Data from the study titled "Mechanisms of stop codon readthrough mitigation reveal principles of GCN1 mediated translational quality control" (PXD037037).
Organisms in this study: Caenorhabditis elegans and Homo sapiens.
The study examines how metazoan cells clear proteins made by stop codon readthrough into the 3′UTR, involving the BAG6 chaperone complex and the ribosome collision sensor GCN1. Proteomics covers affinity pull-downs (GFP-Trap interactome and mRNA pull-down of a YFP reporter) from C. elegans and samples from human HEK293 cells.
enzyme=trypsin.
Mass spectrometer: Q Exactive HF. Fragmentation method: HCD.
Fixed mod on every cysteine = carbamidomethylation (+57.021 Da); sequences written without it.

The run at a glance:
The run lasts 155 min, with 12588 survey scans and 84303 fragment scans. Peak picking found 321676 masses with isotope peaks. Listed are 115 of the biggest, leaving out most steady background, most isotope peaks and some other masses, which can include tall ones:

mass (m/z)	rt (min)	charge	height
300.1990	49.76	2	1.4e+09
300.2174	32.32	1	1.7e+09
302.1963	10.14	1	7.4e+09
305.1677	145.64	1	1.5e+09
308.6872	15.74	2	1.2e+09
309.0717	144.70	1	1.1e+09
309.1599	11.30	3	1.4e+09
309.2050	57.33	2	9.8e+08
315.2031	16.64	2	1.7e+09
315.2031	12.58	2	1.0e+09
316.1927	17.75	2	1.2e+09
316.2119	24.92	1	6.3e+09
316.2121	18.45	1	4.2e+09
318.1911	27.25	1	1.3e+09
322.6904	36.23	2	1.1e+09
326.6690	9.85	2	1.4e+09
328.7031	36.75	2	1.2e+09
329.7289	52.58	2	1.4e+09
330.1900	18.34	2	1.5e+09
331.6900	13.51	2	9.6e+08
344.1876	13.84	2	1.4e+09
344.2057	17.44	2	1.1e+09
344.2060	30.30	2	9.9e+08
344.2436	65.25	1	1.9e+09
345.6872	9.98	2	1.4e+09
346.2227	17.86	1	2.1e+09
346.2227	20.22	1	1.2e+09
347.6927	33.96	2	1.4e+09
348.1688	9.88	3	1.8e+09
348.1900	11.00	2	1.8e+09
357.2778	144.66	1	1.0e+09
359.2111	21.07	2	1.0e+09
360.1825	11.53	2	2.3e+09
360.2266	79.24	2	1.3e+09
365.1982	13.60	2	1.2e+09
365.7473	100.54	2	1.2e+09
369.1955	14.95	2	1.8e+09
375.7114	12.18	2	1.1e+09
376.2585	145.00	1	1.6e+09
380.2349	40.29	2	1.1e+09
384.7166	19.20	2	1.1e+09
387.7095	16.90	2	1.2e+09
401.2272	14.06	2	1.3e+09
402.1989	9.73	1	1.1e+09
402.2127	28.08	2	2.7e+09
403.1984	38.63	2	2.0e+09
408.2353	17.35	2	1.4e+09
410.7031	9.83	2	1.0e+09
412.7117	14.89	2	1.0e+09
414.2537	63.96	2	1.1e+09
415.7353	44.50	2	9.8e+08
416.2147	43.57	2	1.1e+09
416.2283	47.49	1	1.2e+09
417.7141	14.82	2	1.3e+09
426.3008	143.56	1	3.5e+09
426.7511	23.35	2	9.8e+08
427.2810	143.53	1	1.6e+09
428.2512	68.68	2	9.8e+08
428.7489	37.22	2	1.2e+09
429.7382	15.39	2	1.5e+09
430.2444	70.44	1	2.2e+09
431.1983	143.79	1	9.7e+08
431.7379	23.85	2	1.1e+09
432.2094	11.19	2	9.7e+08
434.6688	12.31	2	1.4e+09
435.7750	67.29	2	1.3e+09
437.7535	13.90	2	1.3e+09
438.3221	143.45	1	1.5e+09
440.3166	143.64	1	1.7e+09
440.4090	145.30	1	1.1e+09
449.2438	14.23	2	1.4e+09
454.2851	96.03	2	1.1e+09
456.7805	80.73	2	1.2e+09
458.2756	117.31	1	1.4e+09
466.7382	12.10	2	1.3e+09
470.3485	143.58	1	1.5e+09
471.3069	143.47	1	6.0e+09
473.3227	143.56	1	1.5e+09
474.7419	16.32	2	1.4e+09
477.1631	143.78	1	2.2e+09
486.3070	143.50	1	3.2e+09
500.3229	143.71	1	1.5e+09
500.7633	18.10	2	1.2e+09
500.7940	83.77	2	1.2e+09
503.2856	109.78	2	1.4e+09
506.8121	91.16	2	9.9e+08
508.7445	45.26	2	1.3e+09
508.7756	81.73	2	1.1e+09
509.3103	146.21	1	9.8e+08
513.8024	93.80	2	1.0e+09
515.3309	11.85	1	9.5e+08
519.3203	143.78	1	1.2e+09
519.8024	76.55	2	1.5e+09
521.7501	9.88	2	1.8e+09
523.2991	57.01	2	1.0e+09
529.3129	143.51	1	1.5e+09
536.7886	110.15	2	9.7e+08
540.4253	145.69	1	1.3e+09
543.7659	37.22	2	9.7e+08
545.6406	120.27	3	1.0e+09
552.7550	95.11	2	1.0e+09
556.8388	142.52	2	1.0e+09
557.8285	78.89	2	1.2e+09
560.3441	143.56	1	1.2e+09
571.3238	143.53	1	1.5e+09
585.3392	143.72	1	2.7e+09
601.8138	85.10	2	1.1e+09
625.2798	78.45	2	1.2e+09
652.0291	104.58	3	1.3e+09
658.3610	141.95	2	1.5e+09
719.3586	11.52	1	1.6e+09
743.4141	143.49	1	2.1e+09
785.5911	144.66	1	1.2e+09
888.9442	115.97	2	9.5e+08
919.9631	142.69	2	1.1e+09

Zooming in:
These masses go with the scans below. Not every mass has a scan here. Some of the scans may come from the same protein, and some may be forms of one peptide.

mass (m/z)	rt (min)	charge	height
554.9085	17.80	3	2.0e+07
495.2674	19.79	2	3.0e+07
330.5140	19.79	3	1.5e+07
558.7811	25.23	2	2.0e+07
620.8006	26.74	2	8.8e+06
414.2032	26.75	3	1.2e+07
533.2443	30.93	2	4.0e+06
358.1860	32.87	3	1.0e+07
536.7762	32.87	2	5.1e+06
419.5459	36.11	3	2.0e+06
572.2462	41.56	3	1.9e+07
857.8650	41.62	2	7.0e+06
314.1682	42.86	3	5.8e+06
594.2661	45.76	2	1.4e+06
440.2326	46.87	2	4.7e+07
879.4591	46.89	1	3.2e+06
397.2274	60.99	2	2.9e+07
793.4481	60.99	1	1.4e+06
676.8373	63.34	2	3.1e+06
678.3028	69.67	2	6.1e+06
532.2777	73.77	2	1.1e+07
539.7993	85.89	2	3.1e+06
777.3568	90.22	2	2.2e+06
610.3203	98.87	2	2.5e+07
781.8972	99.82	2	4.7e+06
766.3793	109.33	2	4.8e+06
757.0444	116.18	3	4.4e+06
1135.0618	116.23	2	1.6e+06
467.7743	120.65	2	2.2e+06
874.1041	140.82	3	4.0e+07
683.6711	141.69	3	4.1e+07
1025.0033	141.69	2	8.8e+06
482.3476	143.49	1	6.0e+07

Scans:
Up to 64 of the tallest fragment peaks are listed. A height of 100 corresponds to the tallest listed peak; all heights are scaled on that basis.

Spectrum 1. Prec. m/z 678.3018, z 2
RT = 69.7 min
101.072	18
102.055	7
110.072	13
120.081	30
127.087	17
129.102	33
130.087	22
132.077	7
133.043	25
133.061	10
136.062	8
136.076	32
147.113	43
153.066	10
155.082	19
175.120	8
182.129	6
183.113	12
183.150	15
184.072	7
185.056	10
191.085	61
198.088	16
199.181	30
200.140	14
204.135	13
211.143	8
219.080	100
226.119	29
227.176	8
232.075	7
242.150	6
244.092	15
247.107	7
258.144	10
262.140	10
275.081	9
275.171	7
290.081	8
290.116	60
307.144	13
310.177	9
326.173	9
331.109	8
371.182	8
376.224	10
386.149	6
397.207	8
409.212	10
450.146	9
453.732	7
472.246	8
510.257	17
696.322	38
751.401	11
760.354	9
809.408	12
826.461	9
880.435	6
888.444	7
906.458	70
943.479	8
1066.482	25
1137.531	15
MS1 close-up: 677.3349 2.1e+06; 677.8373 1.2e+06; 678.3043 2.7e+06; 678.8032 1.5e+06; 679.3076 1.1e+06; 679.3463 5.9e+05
Identified fragments: 102.055 -> E immonium; 120.081 -> F immonium; 129.102 -> y1-H2O+; 130.087 -> y1-NH3+; 133.043 -> C(cam) immonium; 147.113 -> y1+; 155.082 -> b2-CH4SO+; 183.150 -> internal-PI-CO; 191.085 -> a2+; 211.143 -> internal-PI; 219.080 -> b2+; 226.119 -> b3-CH4SO+; 232.075 -> internal-AC; 262.140 -> y2+; 290.116 -> b3+; 386.149 -> b4-CH4SO+; 397.207 -> internal-PIGE; 409.212 -> y3+; 450.146 -> b4+; 453.732 -> y8++; 510.257 -> y4+; 696.322 -> y6+; 809.408 -> y7+; 888.444 -> y8-H2O+; 906.458 -> y8+; 1066.482 -> y9+; 1137.531 -> y10+
Call: M(+15.99)AACPIGETFDK
Match probability: 99%
Runners-up: none
Source protein: Chitin-binding domain protein cbd-1 (cbd-1, O45599)

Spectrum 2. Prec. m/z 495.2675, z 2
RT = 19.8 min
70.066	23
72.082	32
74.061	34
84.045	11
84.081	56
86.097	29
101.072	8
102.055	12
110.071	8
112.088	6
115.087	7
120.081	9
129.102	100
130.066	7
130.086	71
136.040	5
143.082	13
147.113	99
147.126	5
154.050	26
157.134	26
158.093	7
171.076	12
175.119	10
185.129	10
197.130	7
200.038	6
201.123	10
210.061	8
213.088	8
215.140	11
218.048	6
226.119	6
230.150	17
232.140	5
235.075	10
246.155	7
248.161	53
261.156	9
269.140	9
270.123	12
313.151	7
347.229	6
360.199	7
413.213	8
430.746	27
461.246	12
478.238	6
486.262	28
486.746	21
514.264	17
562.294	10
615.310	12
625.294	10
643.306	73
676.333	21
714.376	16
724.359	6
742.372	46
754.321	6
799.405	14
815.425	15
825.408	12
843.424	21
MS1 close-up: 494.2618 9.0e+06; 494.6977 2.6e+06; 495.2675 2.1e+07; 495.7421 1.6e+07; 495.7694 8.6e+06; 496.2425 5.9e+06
Identified fragments: 72.082 -> V immonium; 74.061 -> T immonium; 84.045 -> E-H2O immonium; 84.081 -> K-NH3 immonium; 86.097 -> L/I immonium; 102.055 -> a1+; 112.088 -> R-NH3 immonium; 129.102 -> y1-H2O+; 130.086 -> y1-NH3+; 147.113 -> y1+; 201.123 -> internal-VT; 215.140 -> a2+; 230.150 -> y2-H2O+; 248.161 -> y2+; 313.151 -> b5-H2O++; 347.229 -> y3+; 413.213 -> b7-H2O++; 430.746 -> y7++; 486.262 -> precursor-H2O++; 514.264 -> b4+; 615.310 -> a5+; 625.294 -> b5-H2O+; 643.306 -> b5+; 714.376 -> a6+; 724.359 -> b6-H2O+; 742.372 -> b6+; 815.425 -> a7+; 825.408 -> b7-H2O+; 843.424 -> b7+
Call: ELRDEVTK
Match probability: 85%
Runners-up: none
Source protein: Probable acyl-coenzyme A oxidase acox-1.5 (acox-1.5, P34355)
Further peaks fit a co-eluting peptide: QWNTTQGR (2+, m/z 495.74): 175.119 -> y1+; 232.140 -> y2+; 360.199 -> y3+; 461.246 -> y4+; 562.294 -> y5+; 676.333 -> y6+

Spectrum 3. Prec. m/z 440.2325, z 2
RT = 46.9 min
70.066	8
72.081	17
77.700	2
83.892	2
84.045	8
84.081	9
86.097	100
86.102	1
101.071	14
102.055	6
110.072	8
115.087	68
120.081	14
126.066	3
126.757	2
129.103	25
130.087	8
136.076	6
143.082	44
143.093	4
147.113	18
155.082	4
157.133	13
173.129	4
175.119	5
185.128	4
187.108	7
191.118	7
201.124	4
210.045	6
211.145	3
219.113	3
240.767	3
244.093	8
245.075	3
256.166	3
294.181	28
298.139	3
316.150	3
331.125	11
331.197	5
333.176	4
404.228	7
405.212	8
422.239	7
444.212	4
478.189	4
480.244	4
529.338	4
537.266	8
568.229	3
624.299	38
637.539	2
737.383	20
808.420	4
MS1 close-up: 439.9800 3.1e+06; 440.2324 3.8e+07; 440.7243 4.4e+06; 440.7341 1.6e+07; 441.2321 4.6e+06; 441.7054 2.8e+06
Identified fragments: 84.045 -> Q-NH3 immonium; 84.081 -> K-NH3 immonium; 86.097 -> L/I immonium; 101.071 -> Q immonium; 115.087 -> a2+; 120.081 -> F immonium; 129.103 -> y1-H2O+; 130.087 -> y1-NH3+; 143.082 -> b2+; 147.113 -> y1+; 157.133 -> internal-AL-CO; 173.129 -> internal-LS-CO; 185.128 -> internal-AL; 201.124 -> internal-LS; 244.093 -> internal-DQ; 256.166 -> b3+; 294.181 -> y2+; 298.139 -> internal-LSD-H2O; 316.150 -> internal-LSD; 331.125 -> internal-SDQ; 404.228 -> y3-H2O+; 405.212 -> y3-NH3+; 422.239 -> y3+; 444.212 -> internal-LSDQ; 537.266 -> y4+; 624.299 -> y5+; 737.383 -> y6+; 808.420 -> y7+
Call: AALSDQFK
Match probability: 99%
Runners-up: none
Source protein: Chitin-binding domain protein cbd-1 (cbd-1, O45599)

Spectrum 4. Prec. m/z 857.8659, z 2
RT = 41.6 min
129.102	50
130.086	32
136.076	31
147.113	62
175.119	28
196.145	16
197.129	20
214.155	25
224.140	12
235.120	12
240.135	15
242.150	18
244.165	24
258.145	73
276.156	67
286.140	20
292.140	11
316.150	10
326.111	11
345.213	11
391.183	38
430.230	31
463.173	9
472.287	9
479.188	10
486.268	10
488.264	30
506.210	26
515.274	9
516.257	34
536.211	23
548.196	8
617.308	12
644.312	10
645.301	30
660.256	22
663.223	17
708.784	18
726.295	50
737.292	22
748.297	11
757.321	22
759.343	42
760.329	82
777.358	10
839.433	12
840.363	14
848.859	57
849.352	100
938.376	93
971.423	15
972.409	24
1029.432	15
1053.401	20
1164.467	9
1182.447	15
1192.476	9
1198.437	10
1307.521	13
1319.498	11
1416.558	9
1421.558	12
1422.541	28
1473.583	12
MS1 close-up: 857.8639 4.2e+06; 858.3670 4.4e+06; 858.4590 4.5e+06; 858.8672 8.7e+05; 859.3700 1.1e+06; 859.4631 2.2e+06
Identified fragments: 129.102 -> y1-H2O+; 130.086 -> y1-NH3+; 136.076 -> Y immonium; 147.113 -> y1+; 214.155 -> a2+; 224.140 -> b2-H2O+; 235.120 -> internal-PH; 242.150 -> b2+; 258.145 -> y2-H2O+; 276.156 -> y2+; 292.140 -> internal-GPH; 391.183 -> y3+; 479.188 -> internal-PHED; 506.210 -> y4+; 515.274 -> b5-H2O+; 516.257 -> b5-NH3+; 548.196 -> internal-PDGYD; 644.312 -> b6-H2O+; 645.301 -> b6-NH3+; 660.256 -> y11++; 663.223 -> internal-PDGYDD; 708.784 -> y12++; 726.295 -> y6+; 737.292 -> y13++; 759.343 -> b7-H2O+; 760.329 -> b7-NH3+; 777.358 -> b7+; 848.859 -> precursor-H2O++; 849.352 -> precursor-NH3++; 938.376 -> y8+; 971.423 -> b9-H2O+; 972.409 -> b9-NH3+; 1029.432 -> b10-NH3+; 1053.401 -> y9+; 1182.447 -> y10+; 1307.521 -> b12-NH3+; 1319.498 -> y11+; 1416.558 -> y12+; 1421.558 -> b13-H2O+; 1422.541 -> b13-NH3+; 1473.583 -> y13+
Call: QLGPHEDPDGYDDEK
Match probability: 99%
Runners-up: none
Source protein: Chitin-binding domain protein cbd-1 (cbd-1, O45599)

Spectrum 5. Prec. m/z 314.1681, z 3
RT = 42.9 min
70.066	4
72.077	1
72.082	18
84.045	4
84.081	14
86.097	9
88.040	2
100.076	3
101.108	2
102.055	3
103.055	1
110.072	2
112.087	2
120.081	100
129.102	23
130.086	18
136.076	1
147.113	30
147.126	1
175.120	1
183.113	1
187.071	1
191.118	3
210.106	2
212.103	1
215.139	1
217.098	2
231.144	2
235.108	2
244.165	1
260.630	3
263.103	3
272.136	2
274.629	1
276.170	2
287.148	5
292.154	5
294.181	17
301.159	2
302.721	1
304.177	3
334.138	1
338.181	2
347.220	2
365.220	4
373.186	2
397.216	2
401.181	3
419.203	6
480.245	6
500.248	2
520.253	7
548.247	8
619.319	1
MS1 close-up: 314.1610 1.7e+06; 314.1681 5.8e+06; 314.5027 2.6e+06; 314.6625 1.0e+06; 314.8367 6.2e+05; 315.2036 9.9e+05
Identified fragments: 72.082 -> V immonium; 84.045 -> E-H2O immonium; 84.081 -> K-NH3 immonium; 88.040 -> D immonium; 101.108 -> K immonium; 102.055 -> E immonium; 112.087 -> R-NH3 immonium; 120.081 -> F immonium; 129.102 -> y1-H2O+; 130.086 -> y1-NH3+; 147.113 -> y1+; 210.106 -> b3++; 272.136 -> internal-RD; 274.629 -> b4++; 276.170 -> y2-H2O+; 287.148 -> b2-NH3+; 294.181 -> y2+; 304.177 -> b2+; 397.216 -> y6++; 401.181 -> internal-RDE; 419.203 -> b3+; 500.248 -> internal-RDEV; 520.253 -> a4+; 548.247 -> b4+
Call: FRDEVFK
Match probability: 99%
Runners-up: none
Source protein: Chitin-binding domain protein cbd-1 (cbd-1, O45599)

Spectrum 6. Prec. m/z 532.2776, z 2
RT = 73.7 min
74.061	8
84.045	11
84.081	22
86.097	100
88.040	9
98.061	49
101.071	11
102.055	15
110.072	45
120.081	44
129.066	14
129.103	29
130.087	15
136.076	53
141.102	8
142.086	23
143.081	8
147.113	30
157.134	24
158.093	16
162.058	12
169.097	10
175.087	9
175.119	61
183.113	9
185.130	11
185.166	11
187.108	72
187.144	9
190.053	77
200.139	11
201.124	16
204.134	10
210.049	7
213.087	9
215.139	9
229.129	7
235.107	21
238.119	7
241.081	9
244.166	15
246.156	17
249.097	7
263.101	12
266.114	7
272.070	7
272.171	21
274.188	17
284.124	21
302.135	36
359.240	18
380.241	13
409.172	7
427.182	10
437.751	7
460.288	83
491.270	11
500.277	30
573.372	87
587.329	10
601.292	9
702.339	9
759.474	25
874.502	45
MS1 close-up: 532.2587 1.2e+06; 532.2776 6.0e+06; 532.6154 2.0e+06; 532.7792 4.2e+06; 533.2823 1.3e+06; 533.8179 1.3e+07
Identified fragments: no assignments
Call: no peptide assigned

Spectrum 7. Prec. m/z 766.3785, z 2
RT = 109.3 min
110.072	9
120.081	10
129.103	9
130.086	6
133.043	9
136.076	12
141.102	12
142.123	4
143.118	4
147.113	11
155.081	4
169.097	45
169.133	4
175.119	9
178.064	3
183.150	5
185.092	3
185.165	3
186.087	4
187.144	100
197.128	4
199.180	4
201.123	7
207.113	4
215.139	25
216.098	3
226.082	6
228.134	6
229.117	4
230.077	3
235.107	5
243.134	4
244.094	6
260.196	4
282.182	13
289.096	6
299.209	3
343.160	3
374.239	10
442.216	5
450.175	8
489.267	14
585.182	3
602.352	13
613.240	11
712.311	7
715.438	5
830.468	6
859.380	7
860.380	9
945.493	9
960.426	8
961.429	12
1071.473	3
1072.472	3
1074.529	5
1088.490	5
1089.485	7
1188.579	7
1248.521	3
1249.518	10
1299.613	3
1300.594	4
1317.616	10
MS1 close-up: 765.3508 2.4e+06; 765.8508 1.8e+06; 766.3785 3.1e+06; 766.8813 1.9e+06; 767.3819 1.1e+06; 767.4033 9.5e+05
Identified fragments: 129.103 -> y1-H2O+; 130.086 -> y1-NH3+; 147.113 -> y1+; 187.144 -> a2+; 197.128 -> b2-H2O+; 201.123 -> internal-DI-CO; 215.139 -> b2+; 216.098 -> internal-EN-CO; 226.082 -> internal-EN-H2O; 228.134 -> internal-NL; 229.117 -> internal-DI; 230.077 -> internal-DN; 243.134 -> internal-IE; 244.094 -> internal-EN; 260.196 -> y2+; 343.160 -> internal-IDN; 374.239 -> y3+; 489.267 -> y4+; 602.352 -> y5+; 715.438 -> y6+; 830.468 -> y7+; 945.493 -> y8+; 1074.529 -> y9+; 1188.579 -> y10+; 1299.613 -> y11-H2O+; 1300.594 -> y11-NH3+; 1317.616 -> y11+
Call: TIENEDDIIDNLK
Match probability: 99%
Runners-up: none
Source protein: Phosphoenolpyruvate synthase (CELE_T21C9.6, Q22649)

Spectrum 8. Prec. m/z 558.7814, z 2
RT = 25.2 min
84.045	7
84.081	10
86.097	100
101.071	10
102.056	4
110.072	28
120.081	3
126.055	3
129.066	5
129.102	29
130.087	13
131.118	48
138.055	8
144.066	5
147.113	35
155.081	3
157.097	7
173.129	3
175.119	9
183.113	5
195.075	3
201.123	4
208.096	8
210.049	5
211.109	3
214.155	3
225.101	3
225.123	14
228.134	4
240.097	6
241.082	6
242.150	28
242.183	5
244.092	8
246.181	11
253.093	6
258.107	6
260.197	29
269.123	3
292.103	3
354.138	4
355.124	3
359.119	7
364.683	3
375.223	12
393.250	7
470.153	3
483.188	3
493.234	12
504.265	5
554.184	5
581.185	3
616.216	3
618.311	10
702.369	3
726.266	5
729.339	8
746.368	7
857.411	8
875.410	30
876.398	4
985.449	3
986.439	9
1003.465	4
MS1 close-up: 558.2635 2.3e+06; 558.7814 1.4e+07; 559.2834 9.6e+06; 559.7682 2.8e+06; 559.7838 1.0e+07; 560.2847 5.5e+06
Identified fragments: 84.045 -> E-H2O immonium; 84.081 -> K-NH3 immonium; 86.097 -> L/I immonium; 101.071 -> Q immonium; 102.056 -> E immonium; 129.102 -> y1-H2O+; 130.087 -> y1-NH3+; 147.113 -> y1+; 214.155 -> a2+; 225.123 -> b2-NH3+; 240.097 -> internal-QE-H2O; 242.150 -> b2+; 244.092 -> internal-NE; 258.107 -> internal-QE; 260.197 -> y2+; 359.119 -> internal-NED; 364.683 -> y6-H2O++; 375.223 -> y3+; 493.234 -> y8-H2O++; 504.265 -> y4+; 618.311 -> y5+; 729.339 -> y6-NH3+; 746.368 -> y6+; 875.410 -> y7+; 985.449 -> y8-H2O+; 986.439 -> y8-NH3+; 1003.465 -> y8+
Call: LQEQNEDLK
Match probability: 99%
Runners-up: none
Source protein: Alpha-(1,6)-fucosyltransferase (fut-8, G5EFE7)

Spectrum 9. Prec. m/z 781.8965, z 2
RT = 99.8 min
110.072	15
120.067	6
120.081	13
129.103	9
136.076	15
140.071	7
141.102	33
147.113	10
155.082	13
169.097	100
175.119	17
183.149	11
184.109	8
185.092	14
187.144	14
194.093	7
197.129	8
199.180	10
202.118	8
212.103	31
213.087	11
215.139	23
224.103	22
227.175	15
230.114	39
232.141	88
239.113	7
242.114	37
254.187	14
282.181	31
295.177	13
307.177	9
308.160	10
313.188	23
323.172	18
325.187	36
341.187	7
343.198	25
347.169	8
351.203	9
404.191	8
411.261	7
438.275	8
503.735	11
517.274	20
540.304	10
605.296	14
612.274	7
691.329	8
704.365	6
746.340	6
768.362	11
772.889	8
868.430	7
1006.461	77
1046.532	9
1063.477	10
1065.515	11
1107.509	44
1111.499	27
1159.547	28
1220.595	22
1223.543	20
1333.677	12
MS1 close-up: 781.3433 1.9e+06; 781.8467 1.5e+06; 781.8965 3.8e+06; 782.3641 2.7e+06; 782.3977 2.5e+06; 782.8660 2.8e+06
Identified fragments: 136.076 -> Y immonium; 175.119 -> y1+; 187.144 -> internal-TL-CO; 197.129 -> internal-TL-H2O; 199.180 -> internal-LI-CO; 202.118 -> a2+; 212.103 -> b2-H2O+; 213.087 -> b2-NH3+; 215.139 -> internal-TL; 227.175 -> internal-LI; 230.114 -> b2+; 232.141 -> y2+; 325.187 -> b3-H2O+; 343.198 -> b3+; 347.169 -> y3+; 404.191 -> y4+; 438.275 -> b4-H2O+; 503.735 -> y9++; 517.274 -> y5+; 540.304 -> b5-NH3+; 746.340 -> y7+; 772.889 -> precursor-H2O++; 1006.461 -> y9+; 1107.509 -> y10+; 1220.595 -> y11+; 1333.677 -> y12+
Call: QTLITPYNDLGN(+0.98)GR
Match probability: 99%
Runners-up: none
Source protein: F-actin-capping protein subunit alpha (cap-1, P34685)

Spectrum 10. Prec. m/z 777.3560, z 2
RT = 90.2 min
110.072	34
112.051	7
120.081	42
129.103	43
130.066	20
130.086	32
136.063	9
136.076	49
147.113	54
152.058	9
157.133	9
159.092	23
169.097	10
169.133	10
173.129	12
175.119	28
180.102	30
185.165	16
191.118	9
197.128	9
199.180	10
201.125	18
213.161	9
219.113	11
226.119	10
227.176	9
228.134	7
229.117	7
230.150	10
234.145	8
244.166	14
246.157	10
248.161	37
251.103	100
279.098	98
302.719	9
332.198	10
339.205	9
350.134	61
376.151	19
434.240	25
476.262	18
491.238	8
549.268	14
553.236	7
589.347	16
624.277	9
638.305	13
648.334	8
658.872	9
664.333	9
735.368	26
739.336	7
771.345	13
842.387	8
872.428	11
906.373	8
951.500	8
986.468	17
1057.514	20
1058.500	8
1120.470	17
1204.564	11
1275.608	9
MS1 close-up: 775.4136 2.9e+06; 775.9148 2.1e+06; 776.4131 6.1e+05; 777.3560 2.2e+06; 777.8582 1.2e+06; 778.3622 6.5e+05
Identified fragments: 110.072 -> H immonium; 120.081 -> F immonium; 129.103 -> y1-H2O+; 130.086 -> y1-NH3+; 136.076 -> Y immonium; 147.113 -> y1+; 159.092 -> W immonium; 191.118 -> internal-AF-CO; 219.113 -> internal-AF; 230.150 -> y2-H2O+; 248.161 -> y2+; 251.103 -> a2+; 279.098 -> b2+; 350.134 -> b3+; 434.240 -> y3+; 549.268 -> y4+; 638.305 -> y11++; 648.334 -> y5+; 735.368 -> y6+; 872.428 -> y7+; 906.373 -> b8+; 986.468 -> y8+; 1057.514 -> y9+; 1120.470 -> b10+; 1204.564 -> y10+; 1275.608 -> y11+
Call: DYAFANHSVDWTK
Match probability: 99%
Runners-up: none
Source protein: Probable acyl-coenzyme A oxidase acox-1.5 (acox-1.5, P34355)

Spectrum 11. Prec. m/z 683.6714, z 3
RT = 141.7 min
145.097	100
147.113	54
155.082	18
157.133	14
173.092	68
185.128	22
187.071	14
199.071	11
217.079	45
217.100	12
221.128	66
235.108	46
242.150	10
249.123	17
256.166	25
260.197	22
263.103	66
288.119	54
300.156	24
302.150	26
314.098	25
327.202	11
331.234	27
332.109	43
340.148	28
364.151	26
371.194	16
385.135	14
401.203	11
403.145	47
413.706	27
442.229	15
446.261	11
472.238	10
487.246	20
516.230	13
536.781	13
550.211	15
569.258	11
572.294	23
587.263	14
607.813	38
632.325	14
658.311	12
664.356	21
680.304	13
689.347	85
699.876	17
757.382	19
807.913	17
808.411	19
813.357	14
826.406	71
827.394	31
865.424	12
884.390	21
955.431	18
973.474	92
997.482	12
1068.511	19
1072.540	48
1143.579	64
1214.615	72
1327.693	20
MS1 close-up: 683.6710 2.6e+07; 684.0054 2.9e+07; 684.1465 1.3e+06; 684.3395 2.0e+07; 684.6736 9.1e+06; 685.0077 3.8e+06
Identified fragments: 145.097 -> a2+; 147.113 -> y1+; 155.082 -> b2-H2O+; 157.133 -> internal-AL-CO; 173.092 -> b2+; 185.128 -> internal-AL; 187.071 -> internal-DA; 221.128 -> internal-TF-CO; 235.108 -> internal-FD-CO; 242.150 -> internal-AAV; 249.123 -> internal-TF; 256.166 -> internal-ALA; 260.197 -> y2+; 263.103 -> internal-FD; 288.119 -> internal-TDA; 300.156 -> internal-DAL; 302.150 -> b3-H2O+; 314.098 -> internal-DTD-H2O; 327.202 -> internal-ALAA; 331.234 -> y3+; 332.109 -> internal-DTD; 364.151 -> internal-TFD; 371.194 -> internal-DALA; 401.203 -> internal-TDAL; 403.145 -> internal-DTDA; 413.706 -> y8++; 446.261 -> y4+; 487.246 -> y9++; 572.294 -> y11++; 607.813 -> y12++; 632.325 -> y6+; 664.356 -> y13++; 689.347 -> y7+; 699.876 -> y14++; 757.382 -> y15++; 807.913 -> y16++; 808.411 -> y16++ M+1; 826.406 -> y8+; 865.424 -> y17++; 973.474 -> y9+; 1072.540 -> y10+; 1143.579 -> y11+; 1214.615 -> y12+; 1327.693 -> y13+
Call: ATFDTDALAAVFHGGEDALK
Match probability: 99%
Runners-up: none
Source protein: Probable acyl-coenzyme A oxidase acox-1.5 (acox-1.5, P34355)

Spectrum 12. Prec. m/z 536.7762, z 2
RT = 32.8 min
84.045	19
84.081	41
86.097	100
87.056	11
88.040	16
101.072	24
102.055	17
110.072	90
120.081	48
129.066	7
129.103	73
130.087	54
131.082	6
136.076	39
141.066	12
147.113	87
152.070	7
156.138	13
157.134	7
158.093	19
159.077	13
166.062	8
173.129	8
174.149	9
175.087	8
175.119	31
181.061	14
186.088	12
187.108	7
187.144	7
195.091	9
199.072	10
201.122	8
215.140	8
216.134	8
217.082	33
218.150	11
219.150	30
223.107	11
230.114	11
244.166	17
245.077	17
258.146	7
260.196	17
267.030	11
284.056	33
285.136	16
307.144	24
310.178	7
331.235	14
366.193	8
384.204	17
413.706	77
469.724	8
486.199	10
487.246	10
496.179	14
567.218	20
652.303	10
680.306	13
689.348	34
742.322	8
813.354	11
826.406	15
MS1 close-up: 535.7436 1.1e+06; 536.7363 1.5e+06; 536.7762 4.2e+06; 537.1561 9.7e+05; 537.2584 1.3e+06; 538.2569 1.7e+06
Relative to scan 11, this peptide measures about 976.45 Da lighter. Shared peaks include scan 11's y1+, y2+, y3+, y7+, y8+, y8++ and y9++.
Identified fragments: 84.045 -> E-H2O immonium; 84.081 -> K-NH3 immonium; 86.097 -> L/I immonium; 88.040 -> D immonium; 102.055 -> E immonium; 110.072 -> H immonium; 120.081 -> F immonium; 129.103 -> y1-H2O+; 130.087 -> y1-NH3+; 147.113 -> y1+; 217.082 -> internal-ED-CO; 219.150 -> a2+; 245.077 -> internal-ED; 260.196 -> y2+; 285.136 -> internal-FH; 331.235 -> y3+; 366.193 -> b3-H2O+; 384.204 -> b3+; 413.706 -> y8++; 487.246 -> y9++; 689.348 -> y7+; 742.322 -> b7+; 813.354 -> b8+; 826.406 -> y8+
Call: VFHGGEDALK
Match probability: 99%
Runners-up: none
Source protein: Probable acyl-coenzyme A oxidase acox-1.5 (acox-1.5, P34355)

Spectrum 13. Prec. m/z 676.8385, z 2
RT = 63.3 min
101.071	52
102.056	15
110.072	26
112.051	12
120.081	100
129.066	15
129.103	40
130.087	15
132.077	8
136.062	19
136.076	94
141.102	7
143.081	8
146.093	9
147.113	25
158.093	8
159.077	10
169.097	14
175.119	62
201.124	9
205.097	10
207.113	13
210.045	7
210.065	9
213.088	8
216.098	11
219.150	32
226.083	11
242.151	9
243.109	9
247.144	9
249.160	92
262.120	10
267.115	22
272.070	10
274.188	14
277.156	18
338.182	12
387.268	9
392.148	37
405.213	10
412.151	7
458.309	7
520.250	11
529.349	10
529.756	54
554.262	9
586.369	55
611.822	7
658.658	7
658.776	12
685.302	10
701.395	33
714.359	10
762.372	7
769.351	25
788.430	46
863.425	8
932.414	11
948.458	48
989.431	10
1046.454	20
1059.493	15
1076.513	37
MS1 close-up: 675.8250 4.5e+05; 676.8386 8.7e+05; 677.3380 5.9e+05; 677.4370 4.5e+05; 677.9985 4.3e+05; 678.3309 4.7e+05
Identified fragments: 101.071 -> Q immonium; 129.066 -> internal-GA; 136.076 -> Y immonium; 143.081 -> internal-AA; 158.093 -> y1-NH3+; 175.119 -> y1+; 242.151 -> internal-IQ; 249.160 -> a2+; 274.188 -> y2+; 277.156 -> b2+; 387.268 -> y3+; 405.213 -> b3+; 458.309 -> y4+; 529.349 -> y5+; 529.756 -> y10-H2O++; 586.369 -> y6+; 701.395 -> y7+; 788.430 -> y8+; 948.458 -> y9+; 1059.493 -> y10-NH3+; 1076.513 -> y10+
Call: YIQCSN(+0.98)GAAIVR
Match probability: 99%
Runners-up: none
Source protein: Chitin-binding domain protein cbd-1 (cbd-1, O45599)

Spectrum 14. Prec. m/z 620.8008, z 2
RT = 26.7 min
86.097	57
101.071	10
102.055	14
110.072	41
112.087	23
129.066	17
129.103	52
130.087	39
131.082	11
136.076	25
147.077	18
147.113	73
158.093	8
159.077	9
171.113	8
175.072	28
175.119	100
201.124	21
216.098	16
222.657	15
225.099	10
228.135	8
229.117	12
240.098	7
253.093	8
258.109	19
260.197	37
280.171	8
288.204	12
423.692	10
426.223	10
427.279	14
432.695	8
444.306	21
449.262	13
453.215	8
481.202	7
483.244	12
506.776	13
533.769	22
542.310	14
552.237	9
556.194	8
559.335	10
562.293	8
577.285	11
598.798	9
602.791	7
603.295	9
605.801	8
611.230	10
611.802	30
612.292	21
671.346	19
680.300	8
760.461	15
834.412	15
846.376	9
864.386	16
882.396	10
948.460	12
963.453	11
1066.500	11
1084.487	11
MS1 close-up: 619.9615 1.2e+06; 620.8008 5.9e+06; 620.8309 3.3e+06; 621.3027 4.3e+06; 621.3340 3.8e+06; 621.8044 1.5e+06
Identified fragments: 86.097 -> L/I immonium; 102.055 -> E immonium; 112.087 -> R-NH3 immonium; 136.076 -> Y immonium; 147.077 -> a2+; 158.093 -> y1-NH3+; 175.072 -> b2+; 175.119 -> y1+; 216.098 -> internal-TN; 258.109 -> b3-H2O+; 426.223 -> y6++; 427.279 -> y3-NH3+; 444.306 -> y3+; 483.244 -> y7++; 533.769 -> y8++; 542.310 -> y4-NH3+; 559.335 -> y4+; 577.285 -> y9++; 611.802 -> precursor-H2O++; 612.292 -> precursor-NH3++; 671.346 -> y5-NH3+; 834.412 -> y6-NH3+; 948.460 -> y7-NH3+
Call: SSTNYEDIRR
Match probability: 98%
Runners-up: none
Source protein: OCIA domain-containing protein (CELE_F48C1.6, O01572)
Further peaks fit a co-eluting peptide: VEDHAQTTVIK (2+, m/z 620.83): 147.113 -> y1+; 229.117 -> b2+; 260.197 -> y2+; 481.202 -> b4+; 680.300 -> b6+; 760.461 -> y7+; 882.396 -> b8+

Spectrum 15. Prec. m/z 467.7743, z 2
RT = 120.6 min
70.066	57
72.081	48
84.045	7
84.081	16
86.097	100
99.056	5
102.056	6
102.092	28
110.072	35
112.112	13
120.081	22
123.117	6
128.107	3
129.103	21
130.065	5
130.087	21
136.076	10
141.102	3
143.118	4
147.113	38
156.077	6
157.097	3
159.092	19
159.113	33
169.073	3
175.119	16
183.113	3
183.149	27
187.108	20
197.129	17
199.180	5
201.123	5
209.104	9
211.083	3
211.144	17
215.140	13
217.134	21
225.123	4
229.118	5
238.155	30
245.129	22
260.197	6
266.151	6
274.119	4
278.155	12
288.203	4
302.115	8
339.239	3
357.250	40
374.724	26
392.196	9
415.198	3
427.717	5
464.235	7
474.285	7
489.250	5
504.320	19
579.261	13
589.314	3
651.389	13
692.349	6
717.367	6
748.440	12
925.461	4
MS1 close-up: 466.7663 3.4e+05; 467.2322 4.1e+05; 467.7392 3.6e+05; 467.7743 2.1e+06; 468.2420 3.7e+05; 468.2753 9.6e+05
Identified fragments: 70.066 -> P immonium; 72.081 -> V immonium; 84.081 -> K-NH3 immonium; 86.097 -> L/I immonium; 120.081 -> F immonium; 129.103 -> y1-H2O+; 130.087 -> y1-NH3+; 147.113 -> y1+; 159.113 -> a2+; 183.149 -> internal-PL-CO; 187.108 -> b2+; 211.144 -> internal-PL; 217.134 -> internal-PF-CO; 245.129 -> internal-PF; 260.197 -> y2+; 266.151 -> b3-H2O+; 339.239 -> y3-H2O+; 357.250 -> y3+; 374.724 -> y6++; 392.196 -> internal-PFF; 489.250 -> internal-PFFP; 504.320 -> y4+; 651.389 -> y5+; 748.440 -> y6+
Call: VSPFFPLK
Match probability: 99%
Runners-up: none
Source protein: Phosphoenolpyruvate synthase (CELE_T21C9.6, Q22649)

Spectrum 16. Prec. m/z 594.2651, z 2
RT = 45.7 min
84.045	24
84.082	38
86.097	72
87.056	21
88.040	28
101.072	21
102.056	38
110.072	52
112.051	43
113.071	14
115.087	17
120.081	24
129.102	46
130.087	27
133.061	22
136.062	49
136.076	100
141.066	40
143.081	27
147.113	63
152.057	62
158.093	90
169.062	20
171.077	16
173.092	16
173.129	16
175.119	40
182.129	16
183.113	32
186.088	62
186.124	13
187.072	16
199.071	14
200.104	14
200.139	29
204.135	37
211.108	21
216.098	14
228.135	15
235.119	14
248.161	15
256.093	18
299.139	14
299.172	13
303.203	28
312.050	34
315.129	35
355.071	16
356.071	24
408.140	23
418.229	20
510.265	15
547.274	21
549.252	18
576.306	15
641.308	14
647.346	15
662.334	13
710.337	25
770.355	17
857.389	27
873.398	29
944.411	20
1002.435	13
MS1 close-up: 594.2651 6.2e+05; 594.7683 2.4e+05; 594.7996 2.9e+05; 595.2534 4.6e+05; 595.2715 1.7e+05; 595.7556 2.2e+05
Identified fragments: 84.045 -> E-H2O immonium; 84.082 -> K-NH3 immonium; 87.056 -> a1+; 88.040 -> D immonium; 102.056 -> E immonium; 129.102 -> y1-H2O+; 130.087 -> y1-NH3+; 136.076 -> Y immonium; 147.113 -> y1+; 158.093 -> a2+; 169.062 -> b2-NH3+; 186.088 -> b2+; 186.124 -> y2-H2O+; 204.135 -> y2+; 303.203 -> y3+; 315.129 -> b3+; 408.140 -> internal-YED; 418.229 -> y4+; 547.274 -> y5+; 710.337 -> y6+; 873.398 -> y7+; 1002.435 -> y8+
Call: NAEYYEDVGK
Match probability: 99%
Runners-up: none
Source protein: Phosphoenolpyruvate synthase (CELE_T21C9.6, Q22649)

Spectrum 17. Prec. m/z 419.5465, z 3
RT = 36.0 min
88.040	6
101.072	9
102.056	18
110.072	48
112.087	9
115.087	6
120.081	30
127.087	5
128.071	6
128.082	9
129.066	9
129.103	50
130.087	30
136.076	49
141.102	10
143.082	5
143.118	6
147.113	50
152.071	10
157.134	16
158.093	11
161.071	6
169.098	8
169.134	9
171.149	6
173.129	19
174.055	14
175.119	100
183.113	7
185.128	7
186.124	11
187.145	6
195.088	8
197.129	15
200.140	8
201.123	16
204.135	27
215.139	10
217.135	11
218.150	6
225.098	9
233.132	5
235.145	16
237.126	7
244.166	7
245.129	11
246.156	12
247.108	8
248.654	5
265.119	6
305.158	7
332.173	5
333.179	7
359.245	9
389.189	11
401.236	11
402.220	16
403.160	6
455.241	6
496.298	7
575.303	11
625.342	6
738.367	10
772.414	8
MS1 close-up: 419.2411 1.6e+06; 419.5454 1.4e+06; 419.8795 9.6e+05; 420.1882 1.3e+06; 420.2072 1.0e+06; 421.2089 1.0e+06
Identified fragments: 102.056 -> E immonium; 110.072 -> H immonium; 112.087 -> R-NH3 immonium; 120.081 -> F immonium; 158.093 -> y1-NH3+; 175.119 -> y1+; 197.129 -> b2-CH4SO+; 233.132 -> a2+; 246.156 -> y2+; 248.654 -> y4++; 359.245 -> y3+; 455.241 -> y7++; 496.298 -> y4+; 625.342 -> y5+; 772.414 -> y6+
Call: M(+15.99)LSHFEHIAR
Match probability: 99%
Runners-up: none
Source protein: Probable acyl-coenzyme A oxidase acox-1.5 (acox-1.5, P34355)

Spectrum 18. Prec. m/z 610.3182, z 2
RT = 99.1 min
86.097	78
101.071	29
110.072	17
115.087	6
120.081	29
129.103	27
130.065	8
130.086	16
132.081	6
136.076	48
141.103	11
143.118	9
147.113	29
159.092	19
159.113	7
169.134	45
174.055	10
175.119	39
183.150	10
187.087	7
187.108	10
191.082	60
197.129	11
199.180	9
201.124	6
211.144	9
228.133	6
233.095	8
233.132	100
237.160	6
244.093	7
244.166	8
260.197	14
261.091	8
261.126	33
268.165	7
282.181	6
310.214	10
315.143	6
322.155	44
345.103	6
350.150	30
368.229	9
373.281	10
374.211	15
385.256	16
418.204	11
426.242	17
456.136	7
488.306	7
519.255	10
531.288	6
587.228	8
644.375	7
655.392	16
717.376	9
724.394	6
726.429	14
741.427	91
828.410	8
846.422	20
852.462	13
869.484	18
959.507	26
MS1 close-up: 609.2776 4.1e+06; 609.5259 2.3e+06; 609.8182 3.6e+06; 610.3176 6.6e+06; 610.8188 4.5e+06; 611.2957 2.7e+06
Identified fragments: 86.097 -> L/I immonium; 129.103 -> y1-H2O+; 130.086 -> y1-NH3+; 147.113 -> y1+; 197.129 -> b2-CH4SO+; 233.132 -> a2+; 260.197 -> y2+; 261.126 -> b2+; 310.214 -> b3-CH4SO+; 345.103 -> internal-NDD; 373.281 -> y3+; 374.211 -> b3+; 488.306 -> y4+; 717.376 -> y6+; 828.410 -> y7-H2O+; 846.422 -> y7+; 959.507 -> y8+
Call: M(+15.99)LLENDDLLK
Match probability: 99%
Runners-up: none
Source protein: F-actin-capping protein subunit alpha (cap-1, P34685)

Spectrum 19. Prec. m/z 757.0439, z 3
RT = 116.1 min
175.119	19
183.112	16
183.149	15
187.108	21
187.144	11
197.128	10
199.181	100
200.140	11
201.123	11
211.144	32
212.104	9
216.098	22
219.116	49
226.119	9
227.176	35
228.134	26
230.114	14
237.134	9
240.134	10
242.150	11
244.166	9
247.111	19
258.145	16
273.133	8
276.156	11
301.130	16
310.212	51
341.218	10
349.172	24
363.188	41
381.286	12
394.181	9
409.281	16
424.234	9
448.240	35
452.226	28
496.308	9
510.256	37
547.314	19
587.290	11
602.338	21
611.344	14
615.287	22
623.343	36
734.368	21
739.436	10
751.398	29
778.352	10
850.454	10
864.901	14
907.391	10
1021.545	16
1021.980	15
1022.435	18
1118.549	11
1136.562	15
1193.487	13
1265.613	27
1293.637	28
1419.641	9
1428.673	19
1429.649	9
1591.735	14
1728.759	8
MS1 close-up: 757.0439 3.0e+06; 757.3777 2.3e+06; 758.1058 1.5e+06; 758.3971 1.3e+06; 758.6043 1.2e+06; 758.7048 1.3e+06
Identified fragments: 199.181 -> a2+; 227.176 -> b2+; 258.145 -> y2-H2O+; 276.156 -> y2+; 341.218 -> internal-VQL; 363.188 -> y3+; 452.226 -> internal-SQVH; 510.256 -> y4+; 623.343 -> y5+; 734.368 -> y6-NH3+; 751.398 -> y6+; 850.454 -> y7+; 864.901 -> y14++; 1021.545 -> y9+; 1021.980 -> y17++; 1118.549 -> y10-H2O+; 1136.562 -> y10+; 1265.613 -> y11+; 1419.641 -> b12+; 1428.673 -> y12+; 1591.735 -> y13+
Call: ILSQVHYYEDGNVQLFSEK
Match probability: 99%
Runners-up: none
Source protein: F-actin-capping protein subunit alpha (cap-1, P34685)

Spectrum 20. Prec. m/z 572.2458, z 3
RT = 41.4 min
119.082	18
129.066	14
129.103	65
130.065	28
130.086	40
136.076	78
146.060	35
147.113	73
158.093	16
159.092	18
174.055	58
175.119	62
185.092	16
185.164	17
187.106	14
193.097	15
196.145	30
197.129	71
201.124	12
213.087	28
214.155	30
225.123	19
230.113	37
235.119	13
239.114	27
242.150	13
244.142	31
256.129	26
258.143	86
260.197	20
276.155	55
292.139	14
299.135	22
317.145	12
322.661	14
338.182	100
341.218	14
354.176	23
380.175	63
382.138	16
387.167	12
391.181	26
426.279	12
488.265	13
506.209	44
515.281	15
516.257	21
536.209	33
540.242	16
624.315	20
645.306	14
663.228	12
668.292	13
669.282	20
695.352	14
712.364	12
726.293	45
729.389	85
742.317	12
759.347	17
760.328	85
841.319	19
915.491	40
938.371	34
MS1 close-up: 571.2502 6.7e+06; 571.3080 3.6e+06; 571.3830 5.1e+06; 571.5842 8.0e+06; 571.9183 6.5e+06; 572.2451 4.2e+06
The same neutral mass as scan 4, at another charge and at about the same time. Shared peaks include that scan's b2+, y1+, y2+, y3+, y4+, y6+ and y8+.
Identified fragments: 129.103 -> y1-H2O+; 130.086 -> y1-NH3+; 136.076 -> Y immonium; 147.113 -> y1+; 185.092 -> internal-DP-CO; 213.087 -> internal-DP; 214.155 -> a2+; 225.123 -> b2-NH3+; 235.119 -> internal-PH; 242.150 -> b2+; 258.143 -> y2-H2O+; 276.155 -> y2+; 292.139 -> internal-GPH; 322.661 -> b6-H2O++; 380.175 -> b7-H2O++; 382.138 -> internal-HED; 391.181 -> y3+; 506.209 -> y4+; 516.257 -> b5-NH3+; 663.228 -> internal-PDGYDD; 726.293 -> y6+; 759.347 -> b7-H2O+; 760.328 -> b7-NH3+; 841.319 -> y7+; 938.371 -> y8+
Call: QLGPHEDPDGYDDEK
Match probability: 99%
Runners-up: none
Source protein: Chitin-binding domain protein cbd-1 (cbd-1, O45599)

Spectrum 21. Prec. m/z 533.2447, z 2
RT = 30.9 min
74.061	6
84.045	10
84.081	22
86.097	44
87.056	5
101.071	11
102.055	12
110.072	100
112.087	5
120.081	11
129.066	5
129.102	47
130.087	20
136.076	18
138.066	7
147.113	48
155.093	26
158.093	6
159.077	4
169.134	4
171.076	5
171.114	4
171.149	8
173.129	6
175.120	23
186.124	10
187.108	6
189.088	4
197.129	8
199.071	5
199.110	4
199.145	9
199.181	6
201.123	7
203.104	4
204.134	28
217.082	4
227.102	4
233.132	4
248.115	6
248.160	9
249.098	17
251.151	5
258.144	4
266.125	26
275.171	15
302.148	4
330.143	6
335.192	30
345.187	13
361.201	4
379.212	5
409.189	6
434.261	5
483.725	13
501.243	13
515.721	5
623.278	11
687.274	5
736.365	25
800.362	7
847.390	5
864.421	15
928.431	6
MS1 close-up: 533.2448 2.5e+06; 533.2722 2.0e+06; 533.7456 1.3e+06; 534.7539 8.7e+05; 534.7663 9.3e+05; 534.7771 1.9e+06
Identified fragments: 84.045 -> Q-NH3 immonium; 86.097 -> L/I immonium; 101.071 -> Q immonium; 110.072 -> H immonium; 112.087 -> R-NH3 immonium; 136.076 -> Y immonium; 158.093 -> y1-NH3+; 175.120 -> y1+; 248.115 -> b2-H2O+; 249.098 -> b2-NH3+; 266.125 -> b2+; 345.187 -> y3-CH4SO+; 361.201 -> b3-H2O+; 379.212 -> b3+; 409.189 -> y3+; 501.243 -> precursor-CH4SO++; 623.278 -> y5-CH4SO+; 687.274 -> y5+; 736.365 -> y6-CH4SO+; 800.362 -> y6+; 864.421 -> y7-CH4SO+; 928.431 -> y7+
Call: HQIYDSM(+15.99)R
Match probability: 99%
Runners-up: none
Source protein: Probable acyl-coenzyme A oxidase acox-1.5 (acox-1.5, P34355)

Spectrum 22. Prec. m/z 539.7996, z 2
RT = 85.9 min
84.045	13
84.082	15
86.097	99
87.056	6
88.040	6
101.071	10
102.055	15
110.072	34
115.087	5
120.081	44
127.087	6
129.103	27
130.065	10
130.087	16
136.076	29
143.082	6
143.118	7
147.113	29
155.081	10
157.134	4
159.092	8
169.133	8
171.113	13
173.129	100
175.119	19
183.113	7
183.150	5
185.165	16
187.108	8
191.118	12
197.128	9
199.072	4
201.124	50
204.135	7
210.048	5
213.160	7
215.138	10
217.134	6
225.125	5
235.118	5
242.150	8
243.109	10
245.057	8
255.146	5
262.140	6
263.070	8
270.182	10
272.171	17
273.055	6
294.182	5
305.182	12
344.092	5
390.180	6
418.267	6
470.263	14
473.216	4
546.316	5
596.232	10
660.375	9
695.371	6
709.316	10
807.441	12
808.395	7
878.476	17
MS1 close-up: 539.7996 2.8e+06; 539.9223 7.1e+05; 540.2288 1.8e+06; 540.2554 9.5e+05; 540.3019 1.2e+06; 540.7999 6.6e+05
Identified fragments: 84.045 -> Q-NH3 immonium; 84.082 -> K-NH3 immonium; 86.097 -> L/I immonium; 87.056 -> N immonium; 101.071 -> Q immonium; 120.081 -> F immonium; 129.103 -> y1-H2O+; 130.087 -> y1-NH3+; 147.113 -> y1+; 173.129 -> a2+; 183.113 -> b2-H2O+; 187.108 -> y2-NH3+; 197.128 -> internal-LT-H2O; 201.124 -> b2+; 204.135 -> y2+; 215.138 -> internal-LT; 242.150 -> internal-QL; 243.109 -> internal-NQ; 305.182 -> y3+; 390.180 -> internal-FNQ; 418.267 -> y4+; 660.375 -> y6+; 807.441 -> y7+; 878.476 -> y8+
Call: SLAFNQLTGK
Match probability: 99%
Runners-up: none
Source protein: Chitin-binding domain protein cbd-1 (cbd-1, O45599)

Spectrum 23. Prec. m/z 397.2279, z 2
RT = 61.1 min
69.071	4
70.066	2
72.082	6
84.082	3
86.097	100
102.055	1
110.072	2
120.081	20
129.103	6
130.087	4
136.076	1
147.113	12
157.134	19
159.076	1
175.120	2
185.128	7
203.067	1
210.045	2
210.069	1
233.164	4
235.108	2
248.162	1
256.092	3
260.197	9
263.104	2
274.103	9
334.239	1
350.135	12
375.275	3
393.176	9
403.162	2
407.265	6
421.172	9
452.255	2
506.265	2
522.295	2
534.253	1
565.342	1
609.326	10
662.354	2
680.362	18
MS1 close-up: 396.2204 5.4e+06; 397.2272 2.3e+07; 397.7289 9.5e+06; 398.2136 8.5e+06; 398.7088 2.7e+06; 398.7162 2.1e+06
Identified fragments: 84.082 -> K-NH3 immonium; 86.097 -> L/I immonium; 120.081 -> F immonium; 129.103 -> y1-H2O+; 130.087 -> y1-NH3+; 147.113 -> y1+; 157.134 -> a2+; 159.076 -> internal-AS; 185.128 -> b2+; 203.067 -> internal-SD; 235.108 -> internal-DF-CO; 256.092 -> internal-ASD-H2O; 260.197 -> y2+; 263.104 -> internal-DF; 274.103 -> internal-ASD; 350.135 -> internal-SDF; 407.265 -> y3+; 421.172 -> internal-ASDF; 522.295 -> y4+; 534.253 -> b5+; 609.326 -> y5+; 662.354 -> y6-H2O+; 680.362 -> y6+
Call: IASDFIK
Match probability: 99%
Runners-up: none
Source protein: F-actin-capping protein subunit alpha (cap-1, P34685)

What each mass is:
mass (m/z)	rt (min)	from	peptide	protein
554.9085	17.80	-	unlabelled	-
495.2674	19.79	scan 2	ELRDEVTK	acox-1.5
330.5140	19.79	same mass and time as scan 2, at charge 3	ELRDEVTK	acox-1.5
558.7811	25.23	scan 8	LQEQNEDLK	fut-8
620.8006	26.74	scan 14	SSTNYEDIRR	OCIA domain-containing protein (O01572)
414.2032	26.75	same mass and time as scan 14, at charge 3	SSTNYEDIRR	OCIA domain-containing protein (O01572)
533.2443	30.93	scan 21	HQIYDSM(+15.99)R	acox-1.5
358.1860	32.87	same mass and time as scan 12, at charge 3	VFHGGEDALK	acox-1.5
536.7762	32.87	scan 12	VFHGGEDALK	acox-1.5
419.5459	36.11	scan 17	M(+15.99)LSHFEHIAR	acox-1.5
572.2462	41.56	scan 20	QLGPHEDPDGYDDEK	cbd-1
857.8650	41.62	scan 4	QLGPHEDPDGYDDEK	cbd-1
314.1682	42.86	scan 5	FRDEVFK	cbd-1
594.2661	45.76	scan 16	NAEYYEDVGK	Phosphoenolpyruvate synthase (Q22649)
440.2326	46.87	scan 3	AALSDQFK	cbd-1
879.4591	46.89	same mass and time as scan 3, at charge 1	AALSDQFK	cbd-1
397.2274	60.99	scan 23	IASDFIK	cap-1
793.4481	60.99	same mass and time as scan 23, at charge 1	IASDFIK	cap-1
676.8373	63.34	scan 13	YIQCSN(+0.98)GAAIVR	cbd-1
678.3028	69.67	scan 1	M(+15.99)AACPIGETFDK	cbd-1
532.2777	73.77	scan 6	unlabelled	-
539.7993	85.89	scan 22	SLAFNQLTGK	cbd-1
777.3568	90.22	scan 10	DYAFANHSVDWTK	acox-1.5
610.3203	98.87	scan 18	M(+15.99)LLENDDLLK	cap-1
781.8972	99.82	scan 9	QTLITPYNDLGN(+0.98)GR	cap-1
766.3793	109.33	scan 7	TIENEDDIIDNLK	Phosphoenolpyruvate synthase (Q22649)
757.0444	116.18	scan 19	ILSQVHYYEDGNVQLFSEK	cap-1
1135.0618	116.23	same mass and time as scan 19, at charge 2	ILSQVHYYEDGNVQLFSEK	cap-1
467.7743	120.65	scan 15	VSPFFPLK	Phosphoenolpyruvate synthase (Q22649)
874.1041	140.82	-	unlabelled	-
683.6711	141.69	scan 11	ATFDTDALAAVFHGGEDALK	acox-1.5
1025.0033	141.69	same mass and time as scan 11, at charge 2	ATFDTDALAAVFHGGEDALK	acox-1.5
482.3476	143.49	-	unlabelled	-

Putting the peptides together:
- Scans 1, 3, 4, 5, 13, 20 and 22: 6 peptides of Chitin-binding domain protein cbd-1 (cbd-1, O45599). These scans cover residues 450-457, 511-525, 598-609, 708-719, 829-835 and 1216-1225 of its 1319 residues.
- Scans 2, 10, 11, 12, 17 and 21: 6 peptides of Probable acyl-coenzyme A oxidase acox-1.5 (acox-1.5, P34355). These scans cover residues 22-41, 45-52, 482-491, 512-524 and 589-596 of its 659 residues.
- Scans 7, 15 and 16: 3 peptides of Phosphoenolpyruvate synthase (CELE_T21C9.6, Q22649). These scans cover residues 444-453, 785-792 and 990-1002 of its 1235 residues.
- Scans 9, 18, 19 and 23: 4 peptides of F-actin-capping protein subunit alpha (cap-1, P34685). These scans cover residues 12-18, 34-43, 69-82 and 189-207 of its 282 residues.